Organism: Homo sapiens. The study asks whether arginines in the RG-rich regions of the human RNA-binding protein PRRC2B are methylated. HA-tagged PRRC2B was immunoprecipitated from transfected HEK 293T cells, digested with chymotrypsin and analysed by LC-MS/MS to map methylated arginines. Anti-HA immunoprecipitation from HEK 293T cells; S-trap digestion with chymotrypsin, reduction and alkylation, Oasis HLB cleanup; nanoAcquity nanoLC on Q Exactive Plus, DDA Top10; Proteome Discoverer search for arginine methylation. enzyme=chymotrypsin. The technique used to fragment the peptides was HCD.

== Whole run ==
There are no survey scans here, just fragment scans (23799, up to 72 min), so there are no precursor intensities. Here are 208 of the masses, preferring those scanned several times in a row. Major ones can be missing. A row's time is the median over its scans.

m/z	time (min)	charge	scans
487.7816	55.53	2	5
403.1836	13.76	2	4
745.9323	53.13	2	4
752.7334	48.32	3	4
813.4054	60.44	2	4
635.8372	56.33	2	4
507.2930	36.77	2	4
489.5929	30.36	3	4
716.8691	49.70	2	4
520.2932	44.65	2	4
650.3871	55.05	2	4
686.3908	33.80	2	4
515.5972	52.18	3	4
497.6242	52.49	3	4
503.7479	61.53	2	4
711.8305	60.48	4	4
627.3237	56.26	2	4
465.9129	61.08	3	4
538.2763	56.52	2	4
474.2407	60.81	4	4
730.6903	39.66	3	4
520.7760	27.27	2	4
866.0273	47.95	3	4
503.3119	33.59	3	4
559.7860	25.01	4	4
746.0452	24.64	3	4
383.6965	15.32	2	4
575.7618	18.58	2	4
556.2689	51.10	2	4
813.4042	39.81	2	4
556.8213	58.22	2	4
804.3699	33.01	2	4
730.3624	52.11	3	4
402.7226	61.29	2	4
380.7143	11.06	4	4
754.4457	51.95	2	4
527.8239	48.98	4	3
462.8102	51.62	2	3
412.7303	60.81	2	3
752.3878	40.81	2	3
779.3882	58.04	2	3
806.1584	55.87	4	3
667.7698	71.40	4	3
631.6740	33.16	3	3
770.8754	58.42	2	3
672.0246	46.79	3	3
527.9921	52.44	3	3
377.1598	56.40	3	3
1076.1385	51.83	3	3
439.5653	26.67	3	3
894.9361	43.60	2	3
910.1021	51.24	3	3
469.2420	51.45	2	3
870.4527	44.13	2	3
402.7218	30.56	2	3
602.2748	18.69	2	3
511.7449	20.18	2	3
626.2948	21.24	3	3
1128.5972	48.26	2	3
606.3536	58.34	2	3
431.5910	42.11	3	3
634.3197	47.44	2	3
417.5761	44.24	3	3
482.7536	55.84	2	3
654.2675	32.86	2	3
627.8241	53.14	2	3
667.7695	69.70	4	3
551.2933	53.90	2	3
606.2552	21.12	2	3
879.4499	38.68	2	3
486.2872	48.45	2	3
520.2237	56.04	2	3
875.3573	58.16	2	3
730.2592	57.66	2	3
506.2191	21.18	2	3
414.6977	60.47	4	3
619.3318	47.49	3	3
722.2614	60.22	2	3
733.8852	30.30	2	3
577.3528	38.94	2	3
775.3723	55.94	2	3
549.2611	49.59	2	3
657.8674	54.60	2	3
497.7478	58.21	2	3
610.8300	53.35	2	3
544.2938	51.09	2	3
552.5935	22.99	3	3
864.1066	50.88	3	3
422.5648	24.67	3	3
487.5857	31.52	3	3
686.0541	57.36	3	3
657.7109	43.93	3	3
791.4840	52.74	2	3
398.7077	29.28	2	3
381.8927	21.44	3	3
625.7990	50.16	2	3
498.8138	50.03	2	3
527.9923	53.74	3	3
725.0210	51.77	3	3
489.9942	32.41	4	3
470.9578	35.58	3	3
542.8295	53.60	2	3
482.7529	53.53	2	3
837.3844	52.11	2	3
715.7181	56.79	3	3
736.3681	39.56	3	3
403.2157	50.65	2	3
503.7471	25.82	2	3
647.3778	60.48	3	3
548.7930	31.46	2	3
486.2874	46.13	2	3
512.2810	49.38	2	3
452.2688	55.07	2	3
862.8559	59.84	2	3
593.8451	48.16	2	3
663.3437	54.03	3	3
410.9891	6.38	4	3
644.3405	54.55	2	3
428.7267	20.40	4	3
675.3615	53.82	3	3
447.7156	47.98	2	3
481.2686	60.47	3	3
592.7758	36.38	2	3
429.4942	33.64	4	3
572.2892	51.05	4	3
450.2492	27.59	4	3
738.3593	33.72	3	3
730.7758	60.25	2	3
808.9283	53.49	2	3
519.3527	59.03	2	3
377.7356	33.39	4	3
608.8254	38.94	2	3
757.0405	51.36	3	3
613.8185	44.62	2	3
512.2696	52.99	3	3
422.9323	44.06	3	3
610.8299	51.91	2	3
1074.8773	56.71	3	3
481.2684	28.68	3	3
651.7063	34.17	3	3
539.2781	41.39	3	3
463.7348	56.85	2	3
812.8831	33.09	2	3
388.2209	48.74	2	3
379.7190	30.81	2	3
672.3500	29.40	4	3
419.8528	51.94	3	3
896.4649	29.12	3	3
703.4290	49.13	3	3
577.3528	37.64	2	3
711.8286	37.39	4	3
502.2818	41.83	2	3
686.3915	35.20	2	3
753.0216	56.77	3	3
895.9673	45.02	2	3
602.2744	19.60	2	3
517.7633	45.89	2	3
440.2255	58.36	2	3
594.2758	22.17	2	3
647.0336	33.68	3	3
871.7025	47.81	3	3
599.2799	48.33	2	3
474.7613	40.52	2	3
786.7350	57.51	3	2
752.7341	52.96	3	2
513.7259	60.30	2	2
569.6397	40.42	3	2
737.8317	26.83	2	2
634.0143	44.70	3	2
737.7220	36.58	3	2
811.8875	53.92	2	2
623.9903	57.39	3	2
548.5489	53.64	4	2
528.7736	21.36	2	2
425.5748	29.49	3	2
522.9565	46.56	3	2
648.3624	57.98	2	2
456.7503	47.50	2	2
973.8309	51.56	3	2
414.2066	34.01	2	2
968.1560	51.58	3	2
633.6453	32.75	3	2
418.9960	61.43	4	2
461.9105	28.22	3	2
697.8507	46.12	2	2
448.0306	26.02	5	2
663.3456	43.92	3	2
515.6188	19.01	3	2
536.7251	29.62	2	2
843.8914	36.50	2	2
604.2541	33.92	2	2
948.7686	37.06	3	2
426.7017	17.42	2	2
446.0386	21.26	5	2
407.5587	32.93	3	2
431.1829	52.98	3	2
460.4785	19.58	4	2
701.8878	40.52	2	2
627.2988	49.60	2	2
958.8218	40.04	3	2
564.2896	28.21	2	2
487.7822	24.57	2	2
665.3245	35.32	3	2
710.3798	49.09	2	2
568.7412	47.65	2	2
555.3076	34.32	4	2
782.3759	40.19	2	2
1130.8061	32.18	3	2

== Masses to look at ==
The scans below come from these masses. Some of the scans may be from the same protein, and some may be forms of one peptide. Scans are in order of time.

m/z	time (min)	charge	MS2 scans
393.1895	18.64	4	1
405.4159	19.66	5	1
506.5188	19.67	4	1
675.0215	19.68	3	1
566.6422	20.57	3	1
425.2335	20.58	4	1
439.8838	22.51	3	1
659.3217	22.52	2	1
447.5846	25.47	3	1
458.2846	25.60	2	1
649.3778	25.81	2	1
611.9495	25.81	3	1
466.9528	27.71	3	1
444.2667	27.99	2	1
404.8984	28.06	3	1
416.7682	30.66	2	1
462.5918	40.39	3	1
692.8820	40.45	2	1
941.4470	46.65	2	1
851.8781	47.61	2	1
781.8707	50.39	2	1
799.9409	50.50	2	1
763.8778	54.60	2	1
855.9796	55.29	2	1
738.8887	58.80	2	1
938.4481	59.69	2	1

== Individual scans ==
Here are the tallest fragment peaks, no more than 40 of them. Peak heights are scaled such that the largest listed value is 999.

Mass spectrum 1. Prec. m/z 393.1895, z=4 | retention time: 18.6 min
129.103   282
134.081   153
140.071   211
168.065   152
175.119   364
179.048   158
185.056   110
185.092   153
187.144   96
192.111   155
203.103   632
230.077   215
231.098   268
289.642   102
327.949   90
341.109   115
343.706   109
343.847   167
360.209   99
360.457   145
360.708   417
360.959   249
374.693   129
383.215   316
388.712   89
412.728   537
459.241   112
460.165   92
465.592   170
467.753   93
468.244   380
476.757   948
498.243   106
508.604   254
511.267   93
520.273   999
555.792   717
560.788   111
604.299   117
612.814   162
Interpreted peaks:
| m/z | ion |
|---|---|
| 520.273 | y_9(2+) |
| 476.757 | y_8(2+) |
| 555.792 | y_10(2+) |
| 203.103 | a_2 |
| 412.728 | y_7(2+) |
| 468.244 | y_8-17(2+) |
| 175.119 | y_1 |
| 383.215 | y_3 |
| 231.098 | b_2 |
| 230.077 | DN internal |
| 612.814 | y_11(2+) |
| 192.111 | y_3(2+) |
| 604.299 | y_11-17(2+) |
| 498.243 | y_4 |
| 467.753 | y_8-18(2+) |
| 511.267 | y_9-18(2+) |
| 460.165 | b_4 |
Peptide matches:
* TEDNASQARVDAHR (0.99)
Source protein: Eukaryotic translation initiation factor 3 subunit M (EIF3M, Q7L2H7)

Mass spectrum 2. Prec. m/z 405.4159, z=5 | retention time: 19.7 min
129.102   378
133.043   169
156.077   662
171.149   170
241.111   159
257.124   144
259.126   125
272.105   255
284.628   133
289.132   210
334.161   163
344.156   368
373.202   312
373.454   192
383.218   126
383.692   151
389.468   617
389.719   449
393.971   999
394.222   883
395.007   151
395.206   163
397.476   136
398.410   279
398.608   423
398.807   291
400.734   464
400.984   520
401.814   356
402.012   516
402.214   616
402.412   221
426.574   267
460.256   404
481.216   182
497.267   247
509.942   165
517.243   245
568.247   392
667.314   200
Interpreted peaks:
| m/z | ion |
|---|---|
| 156.077 | y_1 |
| 402.214 | b_3 |
| 402.012 | prec-17(5+) |
| 460.256 | y_12(3+) |
| 568.247 | y_5 |
| 344.156 | y_3 |
| 401.814 | prec-18(5+) |
| 426.574 | y_11(3+) |
| 272.105 | b_2-17 |
| 517.243 | b_4 |
| 289.132 | b_2 |
| 667.314 | y_6 |
| 481.216 | y_4 |
| 133.043 | a_1 |
| 334.161 | y_6(2+) |
| 241.111 | y_4(2+) |
| 383.692 | y_7(2+) |
| 257.124 | y_2 |
| 284.628 | y_5(2+) |
| 259.126 | b_4(2+) |
Peptide matches:
* C(+57.02)KIDQTQRKVVVSHSTH (0.99)
Source protein: Eukaryotic translation initiation factor 3 subunit M (EIF3M, Q7L2H7)

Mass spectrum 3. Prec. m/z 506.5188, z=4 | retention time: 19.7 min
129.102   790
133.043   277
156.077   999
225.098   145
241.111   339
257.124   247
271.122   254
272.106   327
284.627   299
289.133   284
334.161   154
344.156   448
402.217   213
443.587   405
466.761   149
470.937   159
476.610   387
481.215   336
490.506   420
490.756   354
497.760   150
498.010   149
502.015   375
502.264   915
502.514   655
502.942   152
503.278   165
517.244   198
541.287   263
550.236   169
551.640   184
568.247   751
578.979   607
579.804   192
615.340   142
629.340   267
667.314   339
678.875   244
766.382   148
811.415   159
The same neutral mass as scan 2, in a different charge state and at about the same time. The peaks in common include that scan's y_2, y_3, y_4, y_4(2+), y_5, y_5(2+), y_6 and y_6(2+).
Interpreted peaks:
| m/z | ion |
|---|---|
| 156.077 | y_1 |
| 502.264 | prec-17(4+) |
| 568.247 | y_5 |
| 502.514 | prec-17(4+) iso1 |
| 578.979 | y_15(3+) |
| 344.156 | y_3 |
| 502.015 | prec-18(4+) |
| 667.314 | y_6 |
| 241.111 | y_4(2+) |
| 481.215 | y_4 |
| 272.106 | b_2-17 |
| 284.627 | y_5(2+) |
| 289.133 | b_2 |
| 133.043 | a_1 |
| 629.340 | b_10(2+) |
| 541.287 | y_14(3+) |
| 271.122 | b_2-18 |
| 257.124 | y_2 |
| 678.875 | b_11(2+) |
| 402.217 | b_3 |
| 517.244 | b_4 |
| 579.804 | b_9(2+) |
| 550.236 | y_5-18 |
| 503.278 | y_13(3+) iso1 |
| 334.161 | y_6(2+) |
| 502.942 | y_13(3+) |
| 766.382 | y_7 |
| 225.098 | SH internal |
Peptide matches:
* C(+57.02)KIDQTQRKVVVSHSTH (0.99)
Source protein: Eukaryotic translation initiation factor 3 subunit M (EIF3M, Q7L2H7)

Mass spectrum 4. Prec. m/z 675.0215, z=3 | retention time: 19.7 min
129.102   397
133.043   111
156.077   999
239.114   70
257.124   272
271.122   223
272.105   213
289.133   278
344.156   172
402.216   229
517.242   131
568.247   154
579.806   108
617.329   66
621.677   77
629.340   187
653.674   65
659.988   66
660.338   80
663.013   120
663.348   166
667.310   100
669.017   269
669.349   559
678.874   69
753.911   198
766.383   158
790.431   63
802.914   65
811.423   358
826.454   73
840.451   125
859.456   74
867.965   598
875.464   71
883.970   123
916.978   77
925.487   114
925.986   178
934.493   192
Same neutral mass as scan 2, in a different charge state and at about the same time. The peaks in common include scan 2's b_2, b_3, b_4, y_1, y_2, y_3, y_5 and y_6.
Interpreted peaks:
| m/z | ion |
|---|---|
| 156.077 | y_1 |
| 867.965 | y_15(2+) |
| 669.349 | prec-17(3+) |
| 811.423 | y_14(2+) |
| 289.133 | b_2 |
| 257.124 | y_2 |
| 669.017 | prec-18(3+) |
| 402.216 | b_3 |
| 271.122 | b_2-18 |
| 272.105 | b_2-17 |
| 753.911 | y_13(2+) |
| 934.493 | b_16(2+) |
| 629.340 | b_10(2+) |
| 925.986 | b_16-17(2+) |
| 344.156 | y_3 |
| 766.383 | y_7 |
| 568.247 | y_5 |
| 517.242 | b_4 |
| 840.451 | b_14(2+) |
| 883.970 | b_15(2+) |
| 925.487 | b_16-18(2+) |
| 133.043 | a_1 |
| 579.806 | b_9(2+) |
| 667.310 | y_6 |
| 621.677 | y_16(3+) |
| 859.456 | y_15-17(2+) |
| 875.464 | b_15-17(2+) |
| 239.114 | y_2-18 |
| 678.874 | b_11(2+) |
| 802.914 | y_14-17(2+) |
Peptide matches:
* C(+57.02)KIDQTQRKVVVSHSTH (0.99)
Source protein: Eukaryotic translation initiation factor 3 subunit M (EIF3M, Q7L2H7)

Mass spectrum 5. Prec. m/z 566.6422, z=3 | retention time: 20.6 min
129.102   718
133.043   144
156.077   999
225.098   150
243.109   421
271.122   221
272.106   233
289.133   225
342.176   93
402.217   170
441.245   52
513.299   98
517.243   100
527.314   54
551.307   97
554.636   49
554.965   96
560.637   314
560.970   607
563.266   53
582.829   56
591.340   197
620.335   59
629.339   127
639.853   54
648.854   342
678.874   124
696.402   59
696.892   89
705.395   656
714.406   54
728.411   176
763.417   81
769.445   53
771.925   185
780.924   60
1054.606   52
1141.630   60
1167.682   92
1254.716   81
Relative to scan 4, the neutral mass is about 325.14 Da lighter. Recurring here: scan 4's b_2, b_3, b_4, b_10(2+), b_11(2+) and y_1. Moved by the same mass, divided by the ion's charge: scan 4's b_16(2+) to 771.925 (b_13(2+) here), y_5 to 243.109 (y_2 here), y_6 to 342.176 (y_3 here), y_7 to 441.245 (y_4 here), y_13(2+) to 591.340 (y_10(2+) here).
Interpreted peaks:
| m/z | ion |
|---|---|
| 156.077 | y_1 |
| 705.395 | y_12(2+) |
| 560.970 | prec-17(3+) |
| 243.109 | y_2 |
| 648.854 | y_11(2+) |
| 560.637 | prec-18(3+) |
| 272.106 | b_2-17 |
| 289.133 | b_2 |
| 271.122 | b_2-18 |
| 591.340 | y_10(2+) |
| 771.925 | b_13(2+) |
| 728.411 | b_12(2+) |
| 402.217 | b_3 |
| 225.098 | y_2-18 |
| 133.043 | a_1 |
| 629.339 | b_10(2+) |
| 678.874 | b_11(2+) |
| 517.243 | b_4 |
| 513.299 | y_13(3+) |
| 342.176 | y_3 |
| 763.417 | b_13-17(2+) |
| 620.335 | b_10-18(2+) |
| 582.829 | y_10-17(2+) |
| 639.853 | y_11-18(2+) |
| 527.314 | y_9(2+) |
| 769.445 | y_13(2+) |
| 441.245 | y_4 |
Peptide matches:
* C(+57.02)KIDQTQRKVVVSH (0.99)
Source protein: Eukaryotic translation initiation factor 3 subunit M (EIF3M, Q7L2H7)

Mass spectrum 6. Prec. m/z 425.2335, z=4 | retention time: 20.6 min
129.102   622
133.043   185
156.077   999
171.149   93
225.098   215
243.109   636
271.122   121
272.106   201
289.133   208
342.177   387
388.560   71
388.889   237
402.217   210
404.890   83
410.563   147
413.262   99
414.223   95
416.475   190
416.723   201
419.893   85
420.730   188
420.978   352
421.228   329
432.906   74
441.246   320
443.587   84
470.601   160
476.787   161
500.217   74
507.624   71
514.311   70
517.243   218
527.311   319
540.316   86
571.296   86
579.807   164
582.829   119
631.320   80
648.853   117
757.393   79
Same neutral mass as scan 5, in a different charge state and at about the same time. Shared peaks include scan 5's b_3, b_4, y_1, y_2, y_3, y_4, y_9(2+) and y_11(2+).
Interpreted peaks:
| m/z | ion |
|---|---|
| 156.077 | y_1 |
| 243.109 | y_2 |
| 342.177 | y_3 |
| 420.978 | prec-17(4+) |
| 421.228 | prec-17(4+) iso1 |
| 441.246 | y_4 |
| 527.311 | y_9(2+) |
| 517.243 | b_4 |
| 225.098 | y_2-18 |
| 402.217 | b_3 |
| 289.133 | b_2 |
| 272.106 | b_2-17 |
| 420.730 | prec-18(4+) |
| 133.043 | a_1 |
| 579.807 | b_9(2+) |
| 476.787 | y_8(2+) |
| 470.601 | y_12(3+) |
| 271.122 | b_2-18 |
| 582.829 | y_10-17(2+) |
| 648.853 | y_11(2+) |
| 413.262 | QRK internal |
| 540.316 | y_5 |
| 571.296 | b_9-17(2+) |
| 419.893 | b_10(3+) |
| 432.906 | y_11(3+) |
| 500.217 | b_4-17 |
| 514.311 | TQRK internal |
Peptide matches:
* C(+57.02)KIDQTQRKVVVSH (0.99)
Source protein: Eukaryotic translation initiation factor 3 subunit M (EIF3M, Q7L2H7)

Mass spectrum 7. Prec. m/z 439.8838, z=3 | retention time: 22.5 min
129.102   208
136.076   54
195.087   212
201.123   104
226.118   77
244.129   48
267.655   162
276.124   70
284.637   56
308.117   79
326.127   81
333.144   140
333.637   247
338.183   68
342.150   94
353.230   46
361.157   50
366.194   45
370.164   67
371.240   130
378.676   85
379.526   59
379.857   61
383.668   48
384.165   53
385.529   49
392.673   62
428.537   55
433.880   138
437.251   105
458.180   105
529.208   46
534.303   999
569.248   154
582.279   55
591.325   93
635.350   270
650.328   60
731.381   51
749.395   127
Interpreted peaks:
| m/z | ion |
|---|---|
| 534.303 | y_4 |
| 635.350 | y_5 |
| 333.637 | b_6-17(2+) |
| 195.087 | b_2 |
| 267.655 | y_4(2+) |
| 569.248 | b_5 |
| 333.144 | b_6-18(2+) |
| 433.880 | prec-18(3+) |
| 749.395 | y_6 |
| 437.251 | y_3 |
| 342.150 | b_6(2+) |
| 326.127 | b_3 |
| 308.117 | b_3-18 |
| 276.124 | b_5-18(2+) |
| 338.183 | y_2 |
| 392.673 | b_7(2+) |
| 582.279 | y_10-17(2+) |
| 136.076 | imm Y |
| 384.165 | b_7-17(2+) |
| 731.381 | y_6-18 |
| 383.668 | b_7-18(2+) |
| 244.129 | DK internal |
| 353.230 | PVR internal |
| 366.194 | y_6-18(2+) |
Peptide matches:
* HGMDKNTPVRY (0.99)
Source protein: Eukaryotic translation initiation factor 3 subunit M (EIF3M, Q7L2H7)

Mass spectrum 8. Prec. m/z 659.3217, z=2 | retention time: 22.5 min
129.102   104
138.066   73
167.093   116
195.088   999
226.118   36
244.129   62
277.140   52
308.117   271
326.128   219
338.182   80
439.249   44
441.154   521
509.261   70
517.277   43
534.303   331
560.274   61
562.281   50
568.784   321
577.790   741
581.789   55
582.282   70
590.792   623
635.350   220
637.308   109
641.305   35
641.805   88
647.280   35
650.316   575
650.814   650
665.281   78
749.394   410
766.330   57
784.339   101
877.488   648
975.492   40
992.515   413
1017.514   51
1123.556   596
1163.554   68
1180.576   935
Same neutral mass as scan 7, at another charge and at about the same time. Shared peaks include that scan's b_2, b_3, y_2, y_4, y_5 and y_6.
Interpreted peaks:
| m/z | ion |
|---|---|
| 195.088 | b_2 |
| 1180.576 | y_10 |
| 650.814 | prec-17(2+) |
| 877.488 | y_7 |
| 590.792 | y_10(2+) |
| 1123.556 | y_9 |
| 650.316 | prec-18(2+) |
| 441.154 | b_4 |
| 992.515 | y_8 |
| 749.394 | y_6 |
| 534.303 | y_4 |
| 568.784 | b_10(2+) |
| 308.117 | b_3-18 |
| 635.350 | y_5 |
| 326.128 | b_3 |
| 167.093 | a_2 |
| 784.339 | b_7 |
| 338.182 | y_2 |
| 665.281 | b_6-18 |
| 582.282 | y_10-17(2+) |
| 1163.554 | y_10-17 |
| 244.129 | DK internal |
| 560.274 | b_10-17(2+) |
| 766.330 | b_7-18 |
| 581.789 | y_10-18(2+) |
| 562.281 | y_9(2+) |
| 439.249 | y_7(2+) |
| 517.277 | y_4-17 |
| 975.492 | y_8-17 |
Peptide matches:
* HGMDKNTPVRY (0.99)
Source protein: Eukaryotic translation initiation factor 3 subunit M (EIF3M, Q7L2H7)

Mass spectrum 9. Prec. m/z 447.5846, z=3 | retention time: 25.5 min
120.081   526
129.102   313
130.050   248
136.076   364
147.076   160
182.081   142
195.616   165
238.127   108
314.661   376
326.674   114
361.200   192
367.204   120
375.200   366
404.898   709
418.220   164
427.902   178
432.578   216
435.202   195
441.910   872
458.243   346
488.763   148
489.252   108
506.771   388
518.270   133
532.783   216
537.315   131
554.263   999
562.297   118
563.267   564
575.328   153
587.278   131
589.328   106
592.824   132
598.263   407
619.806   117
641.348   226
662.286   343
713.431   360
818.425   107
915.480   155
Interpreted peaks:
| m/z | ion |
|---|---|
| 441.910 | prec-17(3+) |
| 314.661 | b_5(2+) |
| 713.431 | y_6 |
| 130.050 | y_1-17 |
| 532.783 | b_9-17(2+) |
| 147.076 | y_1 |
| 592.824 | y_10(2+) |
| 589.328 | b_10-17(2+) |
Peptide matches:
* REGERPSLRLQ (0.80)
Source protein: Eukaryotic translation initiation factor 3 subunit M (EIF3M, Q7L2H7), if the peptide is right

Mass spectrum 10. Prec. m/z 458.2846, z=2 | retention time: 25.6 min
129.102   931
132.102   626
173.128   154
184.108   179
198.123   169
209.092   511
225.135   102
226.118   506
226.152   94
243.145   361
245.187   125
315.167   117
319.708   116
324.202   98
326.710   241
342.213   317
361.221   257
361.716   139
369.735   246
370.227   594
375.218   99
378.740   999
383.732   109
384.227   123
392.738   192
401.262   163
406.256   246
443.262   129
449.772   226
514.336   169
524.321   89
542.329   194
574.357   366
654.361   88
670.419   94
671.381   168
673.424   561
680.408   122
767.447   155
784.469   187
Interpreted peaks:
| m/z | ion |
|---|---|
| 132.102 | y_1 |
| 673.424 | y_6 |
| 226.118 | b_2-17 |
| 574.357 | y_5 |
| 243.145 | b_2 |
| 342.213 | b_3 |
| 449.772 | prec-17(2+) |
| 392.738 | b_7(2+) |
| 784.469 | b_7 |
| 671.381 | b_6 |
| 401.262 | y_7(2+) |
| 767.447 | b_7-17 |
| 443.262 | KNSL internal |
| 245.187 | y_2 |
| 384.227 | b_7-17(2+) |
| 315.167 | NSL internal |
| 383.732 | b_7-18(2+) |
| 225.135 | b_2-18 |
| 324.202 | b_3-18 |
| 654.361 | b_6-17 |
Peptide matches:
* NKVKNSLL (0.99)
Source protein: Eukaryotic translation initiation factor 3 subunit M (EIF3M, Q7L2H7)

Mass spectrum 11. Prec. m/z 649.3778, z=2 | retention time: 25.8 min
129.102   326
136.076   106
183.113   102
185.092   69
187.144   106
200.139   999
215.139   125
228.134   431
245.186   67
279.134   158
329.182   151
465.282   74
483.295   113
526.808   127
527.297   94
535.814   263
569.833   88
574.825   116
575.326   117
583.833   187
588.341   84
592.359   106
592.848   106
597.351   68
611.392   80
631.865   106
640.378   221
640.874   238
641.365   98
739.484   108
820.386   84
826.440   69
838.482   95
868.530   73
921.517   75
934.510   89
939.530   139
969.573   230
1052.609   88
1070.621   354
Interpreted peaks:
| m/z | ion |
|---|---|
| 200.139 | a_2 |
| 228.134 | b_2 |
| 1070.621 | y_9 |
| 535.814 | y_9(2+) |
| 640.874 | prec-17(2+) |
| 969.573 | y_8 |
| 640.378 | prec-18(2+) |
| 583.833 | b_10(2+) |
| 329.182 | b_3 |
| 526.808 | y_9-18(2+) |
| 215.139 | LT internal |
| 575.326 | b_10-17(2+) |
| 574.825 | b_10-18(2+) |
| 483.295 | y_4 |
| 739.484 | y_6 |
| 592.359 | y_10(2+) |
| 187.144 | LT-28 internal |
| 527.297 | b_9(2+) |
| 934.510 | b_8-18 |
| 1052.609 | y_9-18 |
| 611.392 | y_5 |
| 465.282 | y_4-18 |
| 868.530 | y_7 |
| 245.186 | y_2 |
Peptide matches:
* NLTTEKKHTLL (0.99)
Source protein: Eukaryotic translation initiation factor 3 subunit M (EIF3M, Q7L2H7)

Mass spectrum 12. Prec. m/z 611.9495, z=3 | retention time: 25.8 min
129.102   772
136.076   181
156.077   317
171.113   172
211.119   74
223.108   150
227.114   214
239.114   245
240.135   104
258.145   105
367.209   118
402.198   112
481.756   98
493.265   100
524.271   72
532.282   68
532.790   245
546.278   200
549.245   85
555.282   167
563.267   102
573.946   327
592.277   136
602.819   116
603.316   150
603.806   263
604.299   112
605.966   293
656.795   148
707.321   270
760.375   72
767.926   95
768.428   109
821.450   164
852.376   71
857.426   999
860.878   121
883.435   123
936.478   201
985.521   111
Interpreted peaks:
| m/z | ion |
|---|---|
| 156.077 | y_1 |
| 707.321 | y_13(2+) |
| 227.114 | y_2 |
| 136.076 | imm Y |
| 171.113 | b_2 |
| 656.795 | y_12(2+) |
| 592.277 | y_11(2+) |
| 883.435 | y_8 |
| 860.878 | y_16(2+) |
| 258.145 | b_3 |
| 240.135 | b_3-18 |
Peptide matches:
* LGSYTEDNASQARVDAH (0.99)
Source protein: Eukaryotic translation initiation factor 3 subunit M (EIF3M, Q7L2H7)

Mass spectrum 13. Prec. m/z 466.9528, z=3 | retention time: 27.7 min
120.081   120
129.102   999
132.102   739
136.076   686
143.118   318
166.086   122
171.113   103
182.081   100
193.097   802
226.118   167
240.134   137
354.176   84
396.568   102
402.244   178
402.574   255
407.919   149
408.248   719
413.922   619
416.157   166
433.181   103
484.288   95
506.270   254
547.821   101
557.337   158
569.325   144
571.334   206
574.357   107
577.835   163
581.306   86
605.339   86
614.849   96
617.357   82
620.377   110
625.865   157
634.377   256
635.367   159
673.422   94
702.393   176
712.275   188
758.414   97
Against scan 10, this peptide measures about 483.28 Da heavier. The peaks in common include that scan's y_1, y_5 and y_6. Moved by the same mass, divided by the ion's charge: that scan's b_7(2+) to 634.377 (b_11(2+) here).
Interpreted peaks:
| m/z | ion |
|---|---|
| 132.102 | y_1 |
| 634.377 | b_11(2+) |
| 577.835 | b_10(2+) |
| 625.865 | b_11-17(2+) |
| 569.325 | b_10-17(2+) |
| 240.134 | b_2-17 |
| 120.081 | b_2-18(2+) |
| 574.357 | y_5 |
| 484.288 | b_4 |
| 673.422 | y_6 |
| 581.306 | b_5-17 |
| 354.176 | b_3-17 |
Peptide matches:
* KQNLNKVKNSLL (0.90)
Source protein: Eukaryotic translation initiation factor 3 subunit M (EIF3M, Q7L2H7)

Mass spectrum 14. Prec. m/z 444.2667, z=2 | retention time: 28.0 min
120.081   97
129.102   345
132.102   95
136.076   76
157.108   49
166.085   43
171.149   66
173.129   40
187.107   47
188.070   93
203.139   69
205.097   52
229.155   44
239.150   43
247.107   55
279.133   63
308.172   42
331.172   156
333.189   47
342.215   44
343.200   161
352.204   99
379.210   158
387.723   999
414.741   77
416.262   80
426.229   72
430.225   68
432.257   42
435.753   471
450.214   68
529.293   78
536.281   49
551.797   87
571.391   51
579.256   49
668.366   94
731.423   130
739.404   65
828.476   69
Interpreted peaks:
| m/z | ion |
|---|---|
| 435.753 | prec-17(2+) |
| 343.200 | b_5(2+) |
| 731.423 | y_6 |
| 132.102 | y_1 |
| 668.366 | b_5-17 |
| 529.293 | b_4 |
| 203.139 | y_2 |
| 430.225 | b_3 |
| 739.404 | b_6-17 |
| 571.391 | y_5 |
| 342.215 | y_3-17 |
Peptide matches:
* RC(+57.02)IVRAL (0.99)
Source protein: Eukaryotic translation initiation factor 3 subunit M (EIF3M, Q7L2H7)

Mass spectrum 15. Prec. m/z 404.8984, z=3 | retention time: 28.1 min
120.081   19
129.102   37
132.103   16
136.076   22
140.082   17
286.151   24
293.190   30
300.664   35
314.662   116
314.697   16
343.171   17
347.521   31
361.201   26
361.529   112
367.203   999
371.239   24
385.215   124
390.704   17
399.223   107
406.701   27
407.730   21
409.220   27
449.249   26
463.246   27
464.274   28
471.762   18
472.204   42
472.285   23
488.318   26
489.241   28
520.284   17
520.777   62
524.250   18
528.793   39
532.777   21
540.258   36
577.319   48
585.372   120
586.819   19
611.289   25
Interpreted peaks:
| m/z | ion |
|---|---|
| 585.372 | y_5 |
| 314.662 | b_5(2+) |
| 399.223 | prec-17(3+) |
| 528.793 | y_9(2+) |
| 293.190 | y_5(2+) |
| 464.274 | y_8(2+) |
| 463.246 | b_8(2+) |
| 406.701 | b_7(2+) |
| 488.318 | y_4 |
| 611.289 | b_5-17 |
| 286.151 | b_2 |
| 371.239 | y_6(2+) |
| 343.171 | b_3 |
| 520.284 | y_9-17(2+) |
| 132.103 | y_1 |
Peptide matches:
* REGERPSLRL (0.99)
Source protein: Eukaryotic translation initiation factor 3 subunit M (EIF3M, Q7L2H7)

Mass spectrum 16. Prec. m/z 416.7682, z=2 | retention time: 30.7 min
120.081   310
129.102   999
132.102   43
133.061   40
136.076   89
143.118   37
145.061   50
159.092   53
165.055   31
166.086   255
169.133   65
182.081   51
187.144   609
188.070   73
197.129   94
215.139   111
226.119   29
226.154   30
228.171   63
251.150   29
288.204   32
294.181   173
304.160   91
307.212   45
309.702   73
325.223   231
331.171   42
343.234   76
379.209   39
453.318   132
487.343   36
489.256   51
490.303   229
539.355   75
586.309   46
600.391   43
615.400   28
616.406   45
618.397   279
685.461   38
Interpreted peaks:
| m/z | ion |
|---|---|
| 187.144 | a_2 |
| 120.081 | imm F |
| 618.397 | y_5 |
| 166.086 | y_1 |
| 325.223 | b_3-18 |
| 490.303 | y_4 |
| 294.181 | y_2 |
| 453.318 | KPVK internal |
| 215.139 | b_2 |
| 197.129 | b_2-18 |
| 343.234 | b_3 |
| 539.355 | b_5 |
| 309.702 | y_5(2+) |
| 228.171 | VK internal |
| 226.154 | KP internal |
Peptide matches:
* TLKPVKF (0.98)
Source protein: Eukaryotic translation initiation factor 3 subunit M (EIF3M, Q7L2H7)

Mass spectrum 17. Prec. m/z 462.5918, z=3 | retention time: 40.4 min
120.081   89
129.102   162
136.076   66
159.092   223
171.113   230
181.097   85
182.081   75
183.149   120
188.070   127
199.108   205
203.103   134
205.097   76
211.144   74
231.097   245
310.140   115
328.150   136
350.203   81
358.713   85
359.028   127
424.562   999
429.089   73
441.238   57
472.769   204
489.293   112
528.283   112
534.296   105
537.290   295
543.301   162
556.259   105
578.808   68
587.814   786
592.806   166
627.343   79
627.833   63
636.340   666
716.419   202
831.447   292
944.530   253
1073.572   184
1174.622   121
Interpreted peaks:
| m/z | ion |
|---|---|
| 424.562 | y_10(3+) |
| 587.814 | y_9(2+) |
| 636.340 | y_10(2+) |
| 537.290 | y_8(2+) |
| 831.447 | y_6 |
| 944.530 | y_7 |
| 231.097 | TE internal |
| 171.113 | PT-28 internal |
| 159.092 | imm W |
| 199.108 | PT internal |
| 472.769 | y_7(2+) |
| 716.419 | y_5 |
| 1073.572 | y_8 |
| 328.150 | PTE internal |
| 203.103 | TE-28 internal |
| 1174.622 | y_9 |
| 183.149 | a_2 |
| 310.140 | PTE-18 internal |
| 489.293 | y_3 |
| 528.283 | y_8-18(2+) |
| 556.259 | PTELD internal |
| 181.097 | PT-18 internal |
| 358.713 | y_5(2+) |
| 350.203 | y_5-17(2+) |
| 205.097 | y_1 |
| 211.144 | b_2 |
| 578.808 | y_9-18(2+) |
| 627.833 | y_10-17(2+) |
| 441.238 | b_4 |
Peptide matches:
* IPTELDQVRKW picked at isotope +1 (0.99)
Source protein: Eukaryotic translation initiation factor 3 subunit M (EIF3M, Q7L2H7)

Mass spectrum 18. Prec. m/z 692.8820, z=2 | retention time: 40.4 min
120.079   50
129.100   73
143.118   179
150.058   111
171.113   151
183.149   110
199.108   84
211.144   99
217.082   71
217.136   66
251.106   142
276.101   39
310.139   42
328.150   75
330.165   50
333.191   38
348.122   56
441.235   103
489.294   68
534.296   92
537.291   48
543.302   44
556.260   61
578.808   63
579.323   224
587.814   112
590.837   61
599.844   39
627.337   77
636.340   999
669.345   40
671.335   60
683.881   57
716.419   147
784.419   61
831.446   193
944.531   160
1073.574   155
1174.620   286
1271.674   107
Interpreted peaks:
| m/z | ion |
|---|---|
| 636.340 | y_10(2+) |
| 1174.620 | y_9 |
| 831.446 | y_6 |
| 944.531 | y_7 |
| 1073.574 | y_8 |
| 171.113 | PT-28 internal |
| 716.419 | y_5 |
| 587.814 | y_9(2+) |
| 183.149 | a_2 |
| 1271.674 | y_10 |
| 441.235 | b_4 |
| 211.144 | b_2 |
| 199.108 | PT internal |
| 627.337 | y_10-18(2+) |
| 328.150 | PTE internal |
| 489.294 | y_3 |
| 578.808 | y_9-18(2+) |
| 590.837 | b_10(2+) |
| 556.260 | PTELD internal |
| 683.881 | prec-18(2+) |
| 537.291 | y_8(2+) |
| 310.139 | PTE-18 internal |
| 669.345 | b_6 |
| 333.191 | y_2 |
Peptide matches:
* IPTELDQVRKW (0.99)
Source protein: Eukaryotic translation initiation factor 3 subunit M (EIF3M, Q7L2H7)

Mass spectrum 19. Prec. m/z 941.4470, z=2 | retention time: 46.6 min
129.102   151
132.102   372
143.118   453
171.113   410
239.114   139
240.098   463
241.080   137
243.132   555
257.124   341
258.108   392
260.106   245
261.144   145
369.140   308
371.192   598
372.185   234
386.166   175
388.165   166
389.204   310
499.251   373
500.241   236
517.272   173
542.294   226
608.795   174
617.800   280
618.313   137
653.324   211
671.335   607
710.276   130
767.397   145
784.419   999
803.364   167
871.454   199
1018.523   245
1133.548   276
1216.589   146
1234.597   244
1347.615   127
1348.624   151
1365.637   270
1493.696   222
Interpreted peaks:
| m/z | ion |
|---|---|
| 784.419 | b_7 |
| 671.335 | b_6 |
| 371.192 | y_3-18 |
| 243.132 | y_2-18 |
| 240.098 | QE-18 internal |
| 143.118 | a_2 |
| 171.113 | b_2 |
| 258.108 | QE internal |
| 499.251 | y_4-18 |
| 132.102 | y_1 |
| 257.124 | QQ internal |
| 389.204 | y_3 |
| 617.800 | b_11(2+) |
| 1133.548 | b_10 |
| 1365.637 | b_12 |
| 1018.523 | b_9 |
| 260.106 | MQ internal |
| 1234.597 | b_11 |
| 500.241 | y_4-17 |
| 542.294 | b_5 |
| 1493.696 | b_13 |
| 653.324 | b_6-18 |
| 871.454 | b_8 |
| 386.166 | QQE internal |
| 608.795 | b_11-18(2+) |
| 388.165 | MQQ internal |
| 1348.624 | b_12-18 iso1 |
| 1216.589 | b_11-18 |
| 767.397 | b_7-17 |
| 261.144 | y_2 |
| 1347.615 | b_12-18 |
Peptide matches:
* AVENKEISFDTMQQEL (0.99)
Source protein: Eukaryotic translation initiation factor 3 subunit M (EIF3M, Q7L2H7)

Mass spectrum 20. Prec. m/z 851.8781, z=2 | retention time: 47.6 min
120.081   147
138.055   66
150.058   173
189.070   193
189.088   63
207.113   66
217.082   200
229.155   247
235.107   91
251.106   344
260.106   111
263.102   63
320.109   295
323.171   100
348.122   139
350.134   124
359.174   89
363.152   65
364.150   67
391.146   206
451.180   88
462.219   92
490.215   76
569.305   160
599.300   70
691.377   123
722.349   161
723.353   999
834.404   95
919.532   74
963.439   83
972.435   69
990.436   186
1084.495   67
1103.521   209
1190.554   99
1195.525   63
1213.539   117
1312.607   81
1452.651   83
Interpreted peaks:
| m/z | ion |
|---|---|
| 251.106 | y_2 |
| 320.109 | b_3 |
| 1103.521 | b_10 |
| 391.146 | b_4 |
| 217.082 | DT internal |
| 189.070 | b_2 |
| 990.436 | b_9 |
| 150.058 | y_1 |
| 120.081 | imm F |
| 348.122 | y_3-18 |
| 350.134 | SFD internal |
| 1213.539 | y_10 |
| 260.106 | GMA internal |
| 1190.554 | b_11 |
| 462.219 | a_5 |
| 235.107 | SF internal |
| 359.174 | GMAV internal |
| 451.180 | SFDT internal |
| 1452.651 | b_13 |
| 1312.607 | y_11 |
| 490.215 | b_5 |
| 972.435 | b_9-18 |
| 364.150 | FDT internal |
| 1084.495 | y_9 |
| 207.113 | SF-28 internal |
| 363.152 | a_4 |
| 263.102 | FD internal |
| 1195.525 | y_10-18 |
| 189.088 | DT-28 internal |
Peptide matches:
* MGMAVENKEISFDTM (0.99)
Source protein: Eukaryotic translation initiation factor 3 subunit M (EIF3M, Q7L2H7)

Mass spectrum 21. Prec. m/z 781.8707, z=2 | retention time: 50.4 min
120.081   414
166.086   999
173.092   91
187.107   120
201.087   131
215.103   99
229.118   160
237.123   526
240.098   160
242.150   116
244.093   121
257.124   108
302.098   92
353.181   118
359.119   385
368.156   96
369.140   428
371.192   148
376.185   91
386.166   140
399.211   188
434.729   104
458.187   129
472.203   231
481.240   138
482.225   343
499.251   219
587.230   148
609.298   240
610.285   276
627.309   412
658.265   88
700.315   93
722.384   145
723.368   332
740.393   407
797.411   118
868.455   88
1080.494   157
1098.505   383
Interpreted peaks:
| m/z | ion |
|---|---|
| 166.086 | y_1 |
| 237.123 | y_2 |
| 369.140 | b_3-17 |
| 120.081 | imm F |
| 627.309 | b_5 |
| 740.393 | b_6 |
| 359.119 | GADD internal |
| 1098.505 | b_10 |
| 482.225 | b_4-17 |
| 723.368 | b_6-17 |
| 610.285 | b_5-17 |
| 609.298 | b_5-18 |
| 499.251 | b_4 |
| 240.098 | b_2-17 |
| 229.118 | VE internal |
| 1080.494 | b_10-18 |
| 371.192 | QEL internal |
| 722.384 | b_6-18 |
| 386.166 | b_3 |
| 481.240 | b_4-18 |
| 201.087 | EA internal |
| 244.093 | GAD internal |
| 187.107 | DV-28 internal |
| 353.181 | QEL-18 internal |
| 797.411 | b_7 |
| 242.150 | LQ internal |
| 257.124 | b_2 |
| 215.103 | DV internal |
| 368.156 | b_3-18 |
| 302.098 | ADD internal |
| 173.092 | EA-28 internal |
| 868.455 | b_8 |
Peptide matches:
* QQELQIGADDVEAF (0.99)
Source protein: Eukaryotic translation initiation factor 3 subunit M (EIF3M, Q7L2H7)

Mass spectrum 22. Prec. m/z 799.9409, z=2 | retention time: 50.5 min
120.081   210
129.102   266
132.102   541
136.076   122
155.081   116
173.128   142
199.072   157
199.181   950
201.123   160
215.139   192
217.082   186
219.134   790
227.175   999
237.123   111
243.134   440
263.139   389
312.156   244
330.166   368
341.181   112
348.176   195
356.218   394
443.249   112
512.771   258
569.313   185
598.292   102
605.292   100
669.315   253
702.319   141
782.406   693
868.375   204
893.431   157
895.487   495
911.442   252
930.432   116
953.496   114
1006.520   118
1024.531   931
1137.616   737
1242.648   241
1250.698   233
Interpreted peaks:
| m/z | ion |
|---|---|
| 227.175 | b_2 |
| 199.181 | a_2 |
| 1024.531 | b_9 |
| 219.134 | y_2 |
| 1137.616 | b_10 |
| 132.102 | y_1 |
| 243.134 | LE internal |
| 356.218 | b_3 |
| 330.166 | y_3-18 |
| 512.771 | b_9(2+) |
| 1242.648 | y_11 |
| 1250.698 | b_11 |
| 348.176 | y_3 |
| 215.139 | LE-28 internal |
| 217.082 | ES internal |
| 569.313 | b_10(2+) |
| 201.123 | y_2-18 |
| 199.072 | ES-18 internal |
| 1006.520 | b_9-18 |
| 953.496 | b_8 |
| 341.181 | PDK internal |
| 443.249 | y_4-18 |
Peptide matches:
* ILEPDKQEALIESL picked at isotope +1 (0.99)
Source protein: Eukaryotic translation initiation factor 3 subunit M (EIF3M, Q7L2H7)

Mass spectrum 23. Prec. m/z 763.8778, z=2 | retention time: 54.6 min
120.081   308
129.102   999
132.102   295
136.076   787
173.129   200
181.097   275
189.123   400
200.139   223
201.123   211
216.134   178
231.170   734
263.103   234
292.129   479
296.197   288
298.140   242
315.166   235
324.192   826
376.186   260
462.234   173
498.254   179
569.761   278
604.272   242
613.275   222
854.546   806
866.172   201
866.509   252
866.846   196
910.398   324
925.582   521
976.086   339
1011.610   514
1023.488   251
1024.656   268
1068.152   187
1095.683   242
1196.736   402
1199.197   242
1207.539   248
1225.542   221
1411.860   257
Interpreted peaks:
| m/z | ion |
|---|---|
| 136.076 | imm Y |
| 292.129 | b_2 |
| 189.123 | y_2 |
| 910.398 | b_7 |
| 120.081 | imm F |
| 132.102 | y_1 |
| 569.761 | b_9(2+) |
| 376.186 | DFI internal |
| 1023.488 | b_8 |
| 1207.539 | b_10-18 |
| 604.272 | b_10-18(2+) |
| 613.275 | b_10(2+) |
| 1225.542 | b_10 |
Peptide matches:
* YQNNKDFIDSLGL (0.99)
Source protein: Eukaryotic translation initiation factor 3 subunit M (EIF3M, Q7L2H7)

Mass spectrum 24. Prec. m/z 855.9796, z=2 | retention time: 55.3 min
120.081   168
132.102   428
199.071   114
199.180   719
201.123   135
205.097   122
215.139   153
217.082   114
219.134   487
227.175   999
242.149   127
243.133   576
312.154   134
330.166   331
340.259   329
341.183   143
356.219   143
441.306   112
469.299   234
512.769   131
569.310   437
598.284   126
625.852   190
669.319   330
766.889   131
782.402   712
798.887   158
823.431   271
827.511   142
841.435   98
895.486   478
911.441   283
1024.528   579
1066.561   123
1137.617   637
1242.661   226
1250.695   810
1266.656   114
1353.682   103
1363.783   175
Interpreted peaks:
| m/z | ion |
|---|---|
| 227.175 | b_2 |
| 1250.695 | b_11 |
| 199.180 | a_2 |
| 1137.617 | b_10 |
| 243.133 | LE internal |
| 219.134 | y_2 |
| 569.310 | b_10(2+) |
| 132.102 | y_1 |
| 330.166 | y_3-18 |
| 669.319 | PDKQEA internal |
| 340.259 | b_3 |
| 469.299 | b_4 |
| 1242.661 | y_11 |
| 625.852 | b_11(2+) |
| 1363.783 | b_12 |
| 215.139 | LE-28 internal |
| 356.219 | ILE internal |
| 341.183 | PDK internal |
| 201.123 | y_2-18 |
| 598.284 | PDKQE internal |
| 199.071 | ES-18 internal |
| 217.082 | ES internal |
| 441.306 | a_4 |
| 1353.682 | y_12-18 |
Peptide matches:
* LILEPDKQEALIESL (0.99)
Source protein: Eukaryotic translation initiation factor 3 subunit M (EIF3M, Q7L2H7)

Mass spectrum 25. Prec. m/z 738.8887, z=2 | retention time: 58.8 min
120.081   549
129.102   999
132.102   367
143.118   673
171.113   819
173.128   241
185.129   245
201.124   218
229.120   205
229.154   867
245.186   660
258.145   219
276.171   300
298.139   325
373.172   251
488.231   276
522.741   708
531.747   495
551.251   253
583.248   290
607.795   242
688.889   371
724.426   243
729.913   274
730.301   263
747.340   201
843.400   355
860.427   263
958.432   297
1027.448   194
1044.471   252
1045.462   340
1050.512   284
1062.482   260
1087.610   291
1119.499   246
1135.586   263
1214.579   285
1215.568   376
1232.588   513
Interpreted peaks:
| m/z | ion |
|---|---|
| 171.113 | LG internal |
| 522.741 | b_9-18(2+) |
| 143.118 | LG-28 internal |
| 245.186 | y_2 |
| 120.081 | imm F |
| 1232.588 | b_11 |
| 531.747 | b_9(2+) |
| 1215.568 | b_11-17 |
| 132.102 | y_1 |
| 843.400 | b_7-17 |
| 1045.462 | b_9-17 |
| 958.432 | b_8-17 |
| 583.248 | b_5-17 |
| 1214.579 | b_11-18 |
| 488.231 | b_8(2+) |
| 860.427 | b_7 |
| 1062.482 | b_9 |
| 1044.471 | b_9-18 |
| 373.172 | DSLG internal |
| 607.795 | b_11-18(2+) |
| 173.128 | SL-28 internal |
| 258.145 | SLG internal |
| 201.124 | SL internal |
| 229.120 | ID internal |
| 747.340 | b_6 |
Peptide matches:
* QNNKDFIDSLGLL (0.99)
Source protein: Eukaryotic translation initiation factor 3 subunit M (EIF3M, Q7L2H7)

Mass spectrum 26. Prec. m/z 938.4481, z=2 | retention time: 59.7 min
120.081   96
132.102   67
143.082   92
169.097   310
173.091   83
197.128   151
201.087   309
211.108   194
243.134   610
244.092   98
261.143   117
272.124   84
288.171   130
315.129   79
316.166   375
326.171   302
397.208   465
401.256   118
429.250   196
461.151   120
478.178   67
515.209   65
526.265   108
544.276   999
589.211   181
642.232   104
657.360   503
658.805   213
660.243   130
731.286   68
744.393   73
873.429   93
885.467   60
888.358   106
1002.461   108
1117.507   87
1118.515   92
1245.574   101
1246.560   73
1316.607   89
Interpreted peaks:
| m/z | ion |
|---|---|
| 544.276 | b_5 |
| 243.134 | y_2-18 |
| 657.360 | b_6 |
| 397.208 | b_4 |
| 316.166 | PAF internal |
| 169.097 | PA internal |
| 201.087 | AE internal |
| 326.171 | b_3 |
| 429.250 | PAFI internal |
| 211.108 | b_2-18 |
| 197.128 | VP internal |
| 461.151 | SEED internal |
| 261.143 | y_2 |
| 526.265 | b_5-18 |
| 244.092 | DQ internal |
| 120.081 | imm F |
| 143.082 | AA internal |
| 272.124 | AAE internal |
| 173.091 | AE-28 internal |
| 315.129 | DQA internal |
| 132.102 | y_1 |
| 885.467 | b_8 |
Peptide matches:
* (+42.01)-SVPAFIDISEEDQAAEL (0.90)
Source protein: Eukaryotic translation initiation factor 3 subunit M (EIF3M, Q7L2H7)

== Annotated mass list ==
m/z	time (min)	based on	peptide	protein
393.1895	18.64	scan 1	TEDNASQARVDAHR	EIF3M
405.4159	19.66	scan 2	C(+57.02)KIDQTQRKVVVSHSTH	EIF3M
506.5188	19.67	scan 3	C(+57.02)KIDQTQRKVVVSHSTH	EIF3M
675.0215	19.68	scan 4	C(+57.02)KIDQTQRKVVVSHSTH	EIF3M
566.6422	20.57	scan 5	C(+57.02)KIDQTQRKVVVSH	EIF3M
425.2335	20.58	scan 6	C(+57.02)KIDQTQRKVVVSH	EIF3M
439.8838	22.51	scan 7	HGMDKNTPVRY	EIF3M
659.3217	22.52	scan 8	HGMDKNTPVRY	EIF3M
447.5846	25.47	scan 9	REGERPSLRLQ (uncertain)	EIF3M, if the peptide is right
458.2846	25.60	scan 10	NKVKNSLL	EIF3M
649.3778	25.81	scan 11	NLTTEKKHTLL	EIF3M
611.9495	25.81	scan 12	LGSYTEDNASQARVDAH	EIF3M
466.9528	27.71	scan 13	KQNLNKVKNSLL	EIF3M
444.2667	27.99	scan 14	RC(+57.02)IVRAL	EIF3M
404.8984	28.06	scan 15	REGERPSLRL	EIF3M
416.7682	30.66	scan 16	TLKPVKF	EIF3M
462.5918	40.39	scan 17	IPTELDQVRKW picked at isotope +1	EIF3M
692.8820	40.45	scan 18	IPTELDQVRKW	EIF3M
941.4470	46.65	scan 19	AVENKEISFDTMQQEL	EIF3M
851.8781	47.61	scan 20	MGMAVENKEISFDTM	EIF3M
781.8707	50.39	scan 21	QQELQIGADDVEAF	EIF3M
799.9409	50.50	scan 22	ILEPDKQEALIESL picked at isotope +1	EIF3M
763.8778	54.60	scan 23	YQNNKDFIDSLGL	EIF3M
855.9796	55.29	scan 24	LILEPDKQEALIESL	EIF3M
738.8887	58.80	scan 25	QNNKDFIDSLGLL	EIF3M
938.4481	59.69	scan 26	(+42.01)-SVPAFIDISEEDQAAEL	EIF3M

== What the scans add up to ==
- Scans 1, 2, 3, 4, 5, 6, 7, 8, 10, 11, 12, 13, 14, 15, 16, 17, 18, 19, 20, 21, 22, 23, 24, 25 and 26: 20 peptides of Eukaryotic translation initiation factor 3 subunit M (EIF3M, Q7L2H7). These scans cover residues 2-18, 72-86, 94-103, 111-121, 140-150, 155-165, 189-212, 225-231, 256-269, 283-311, 323-339 and 358-369 of its 374 residues. Scan 9 may belong here too.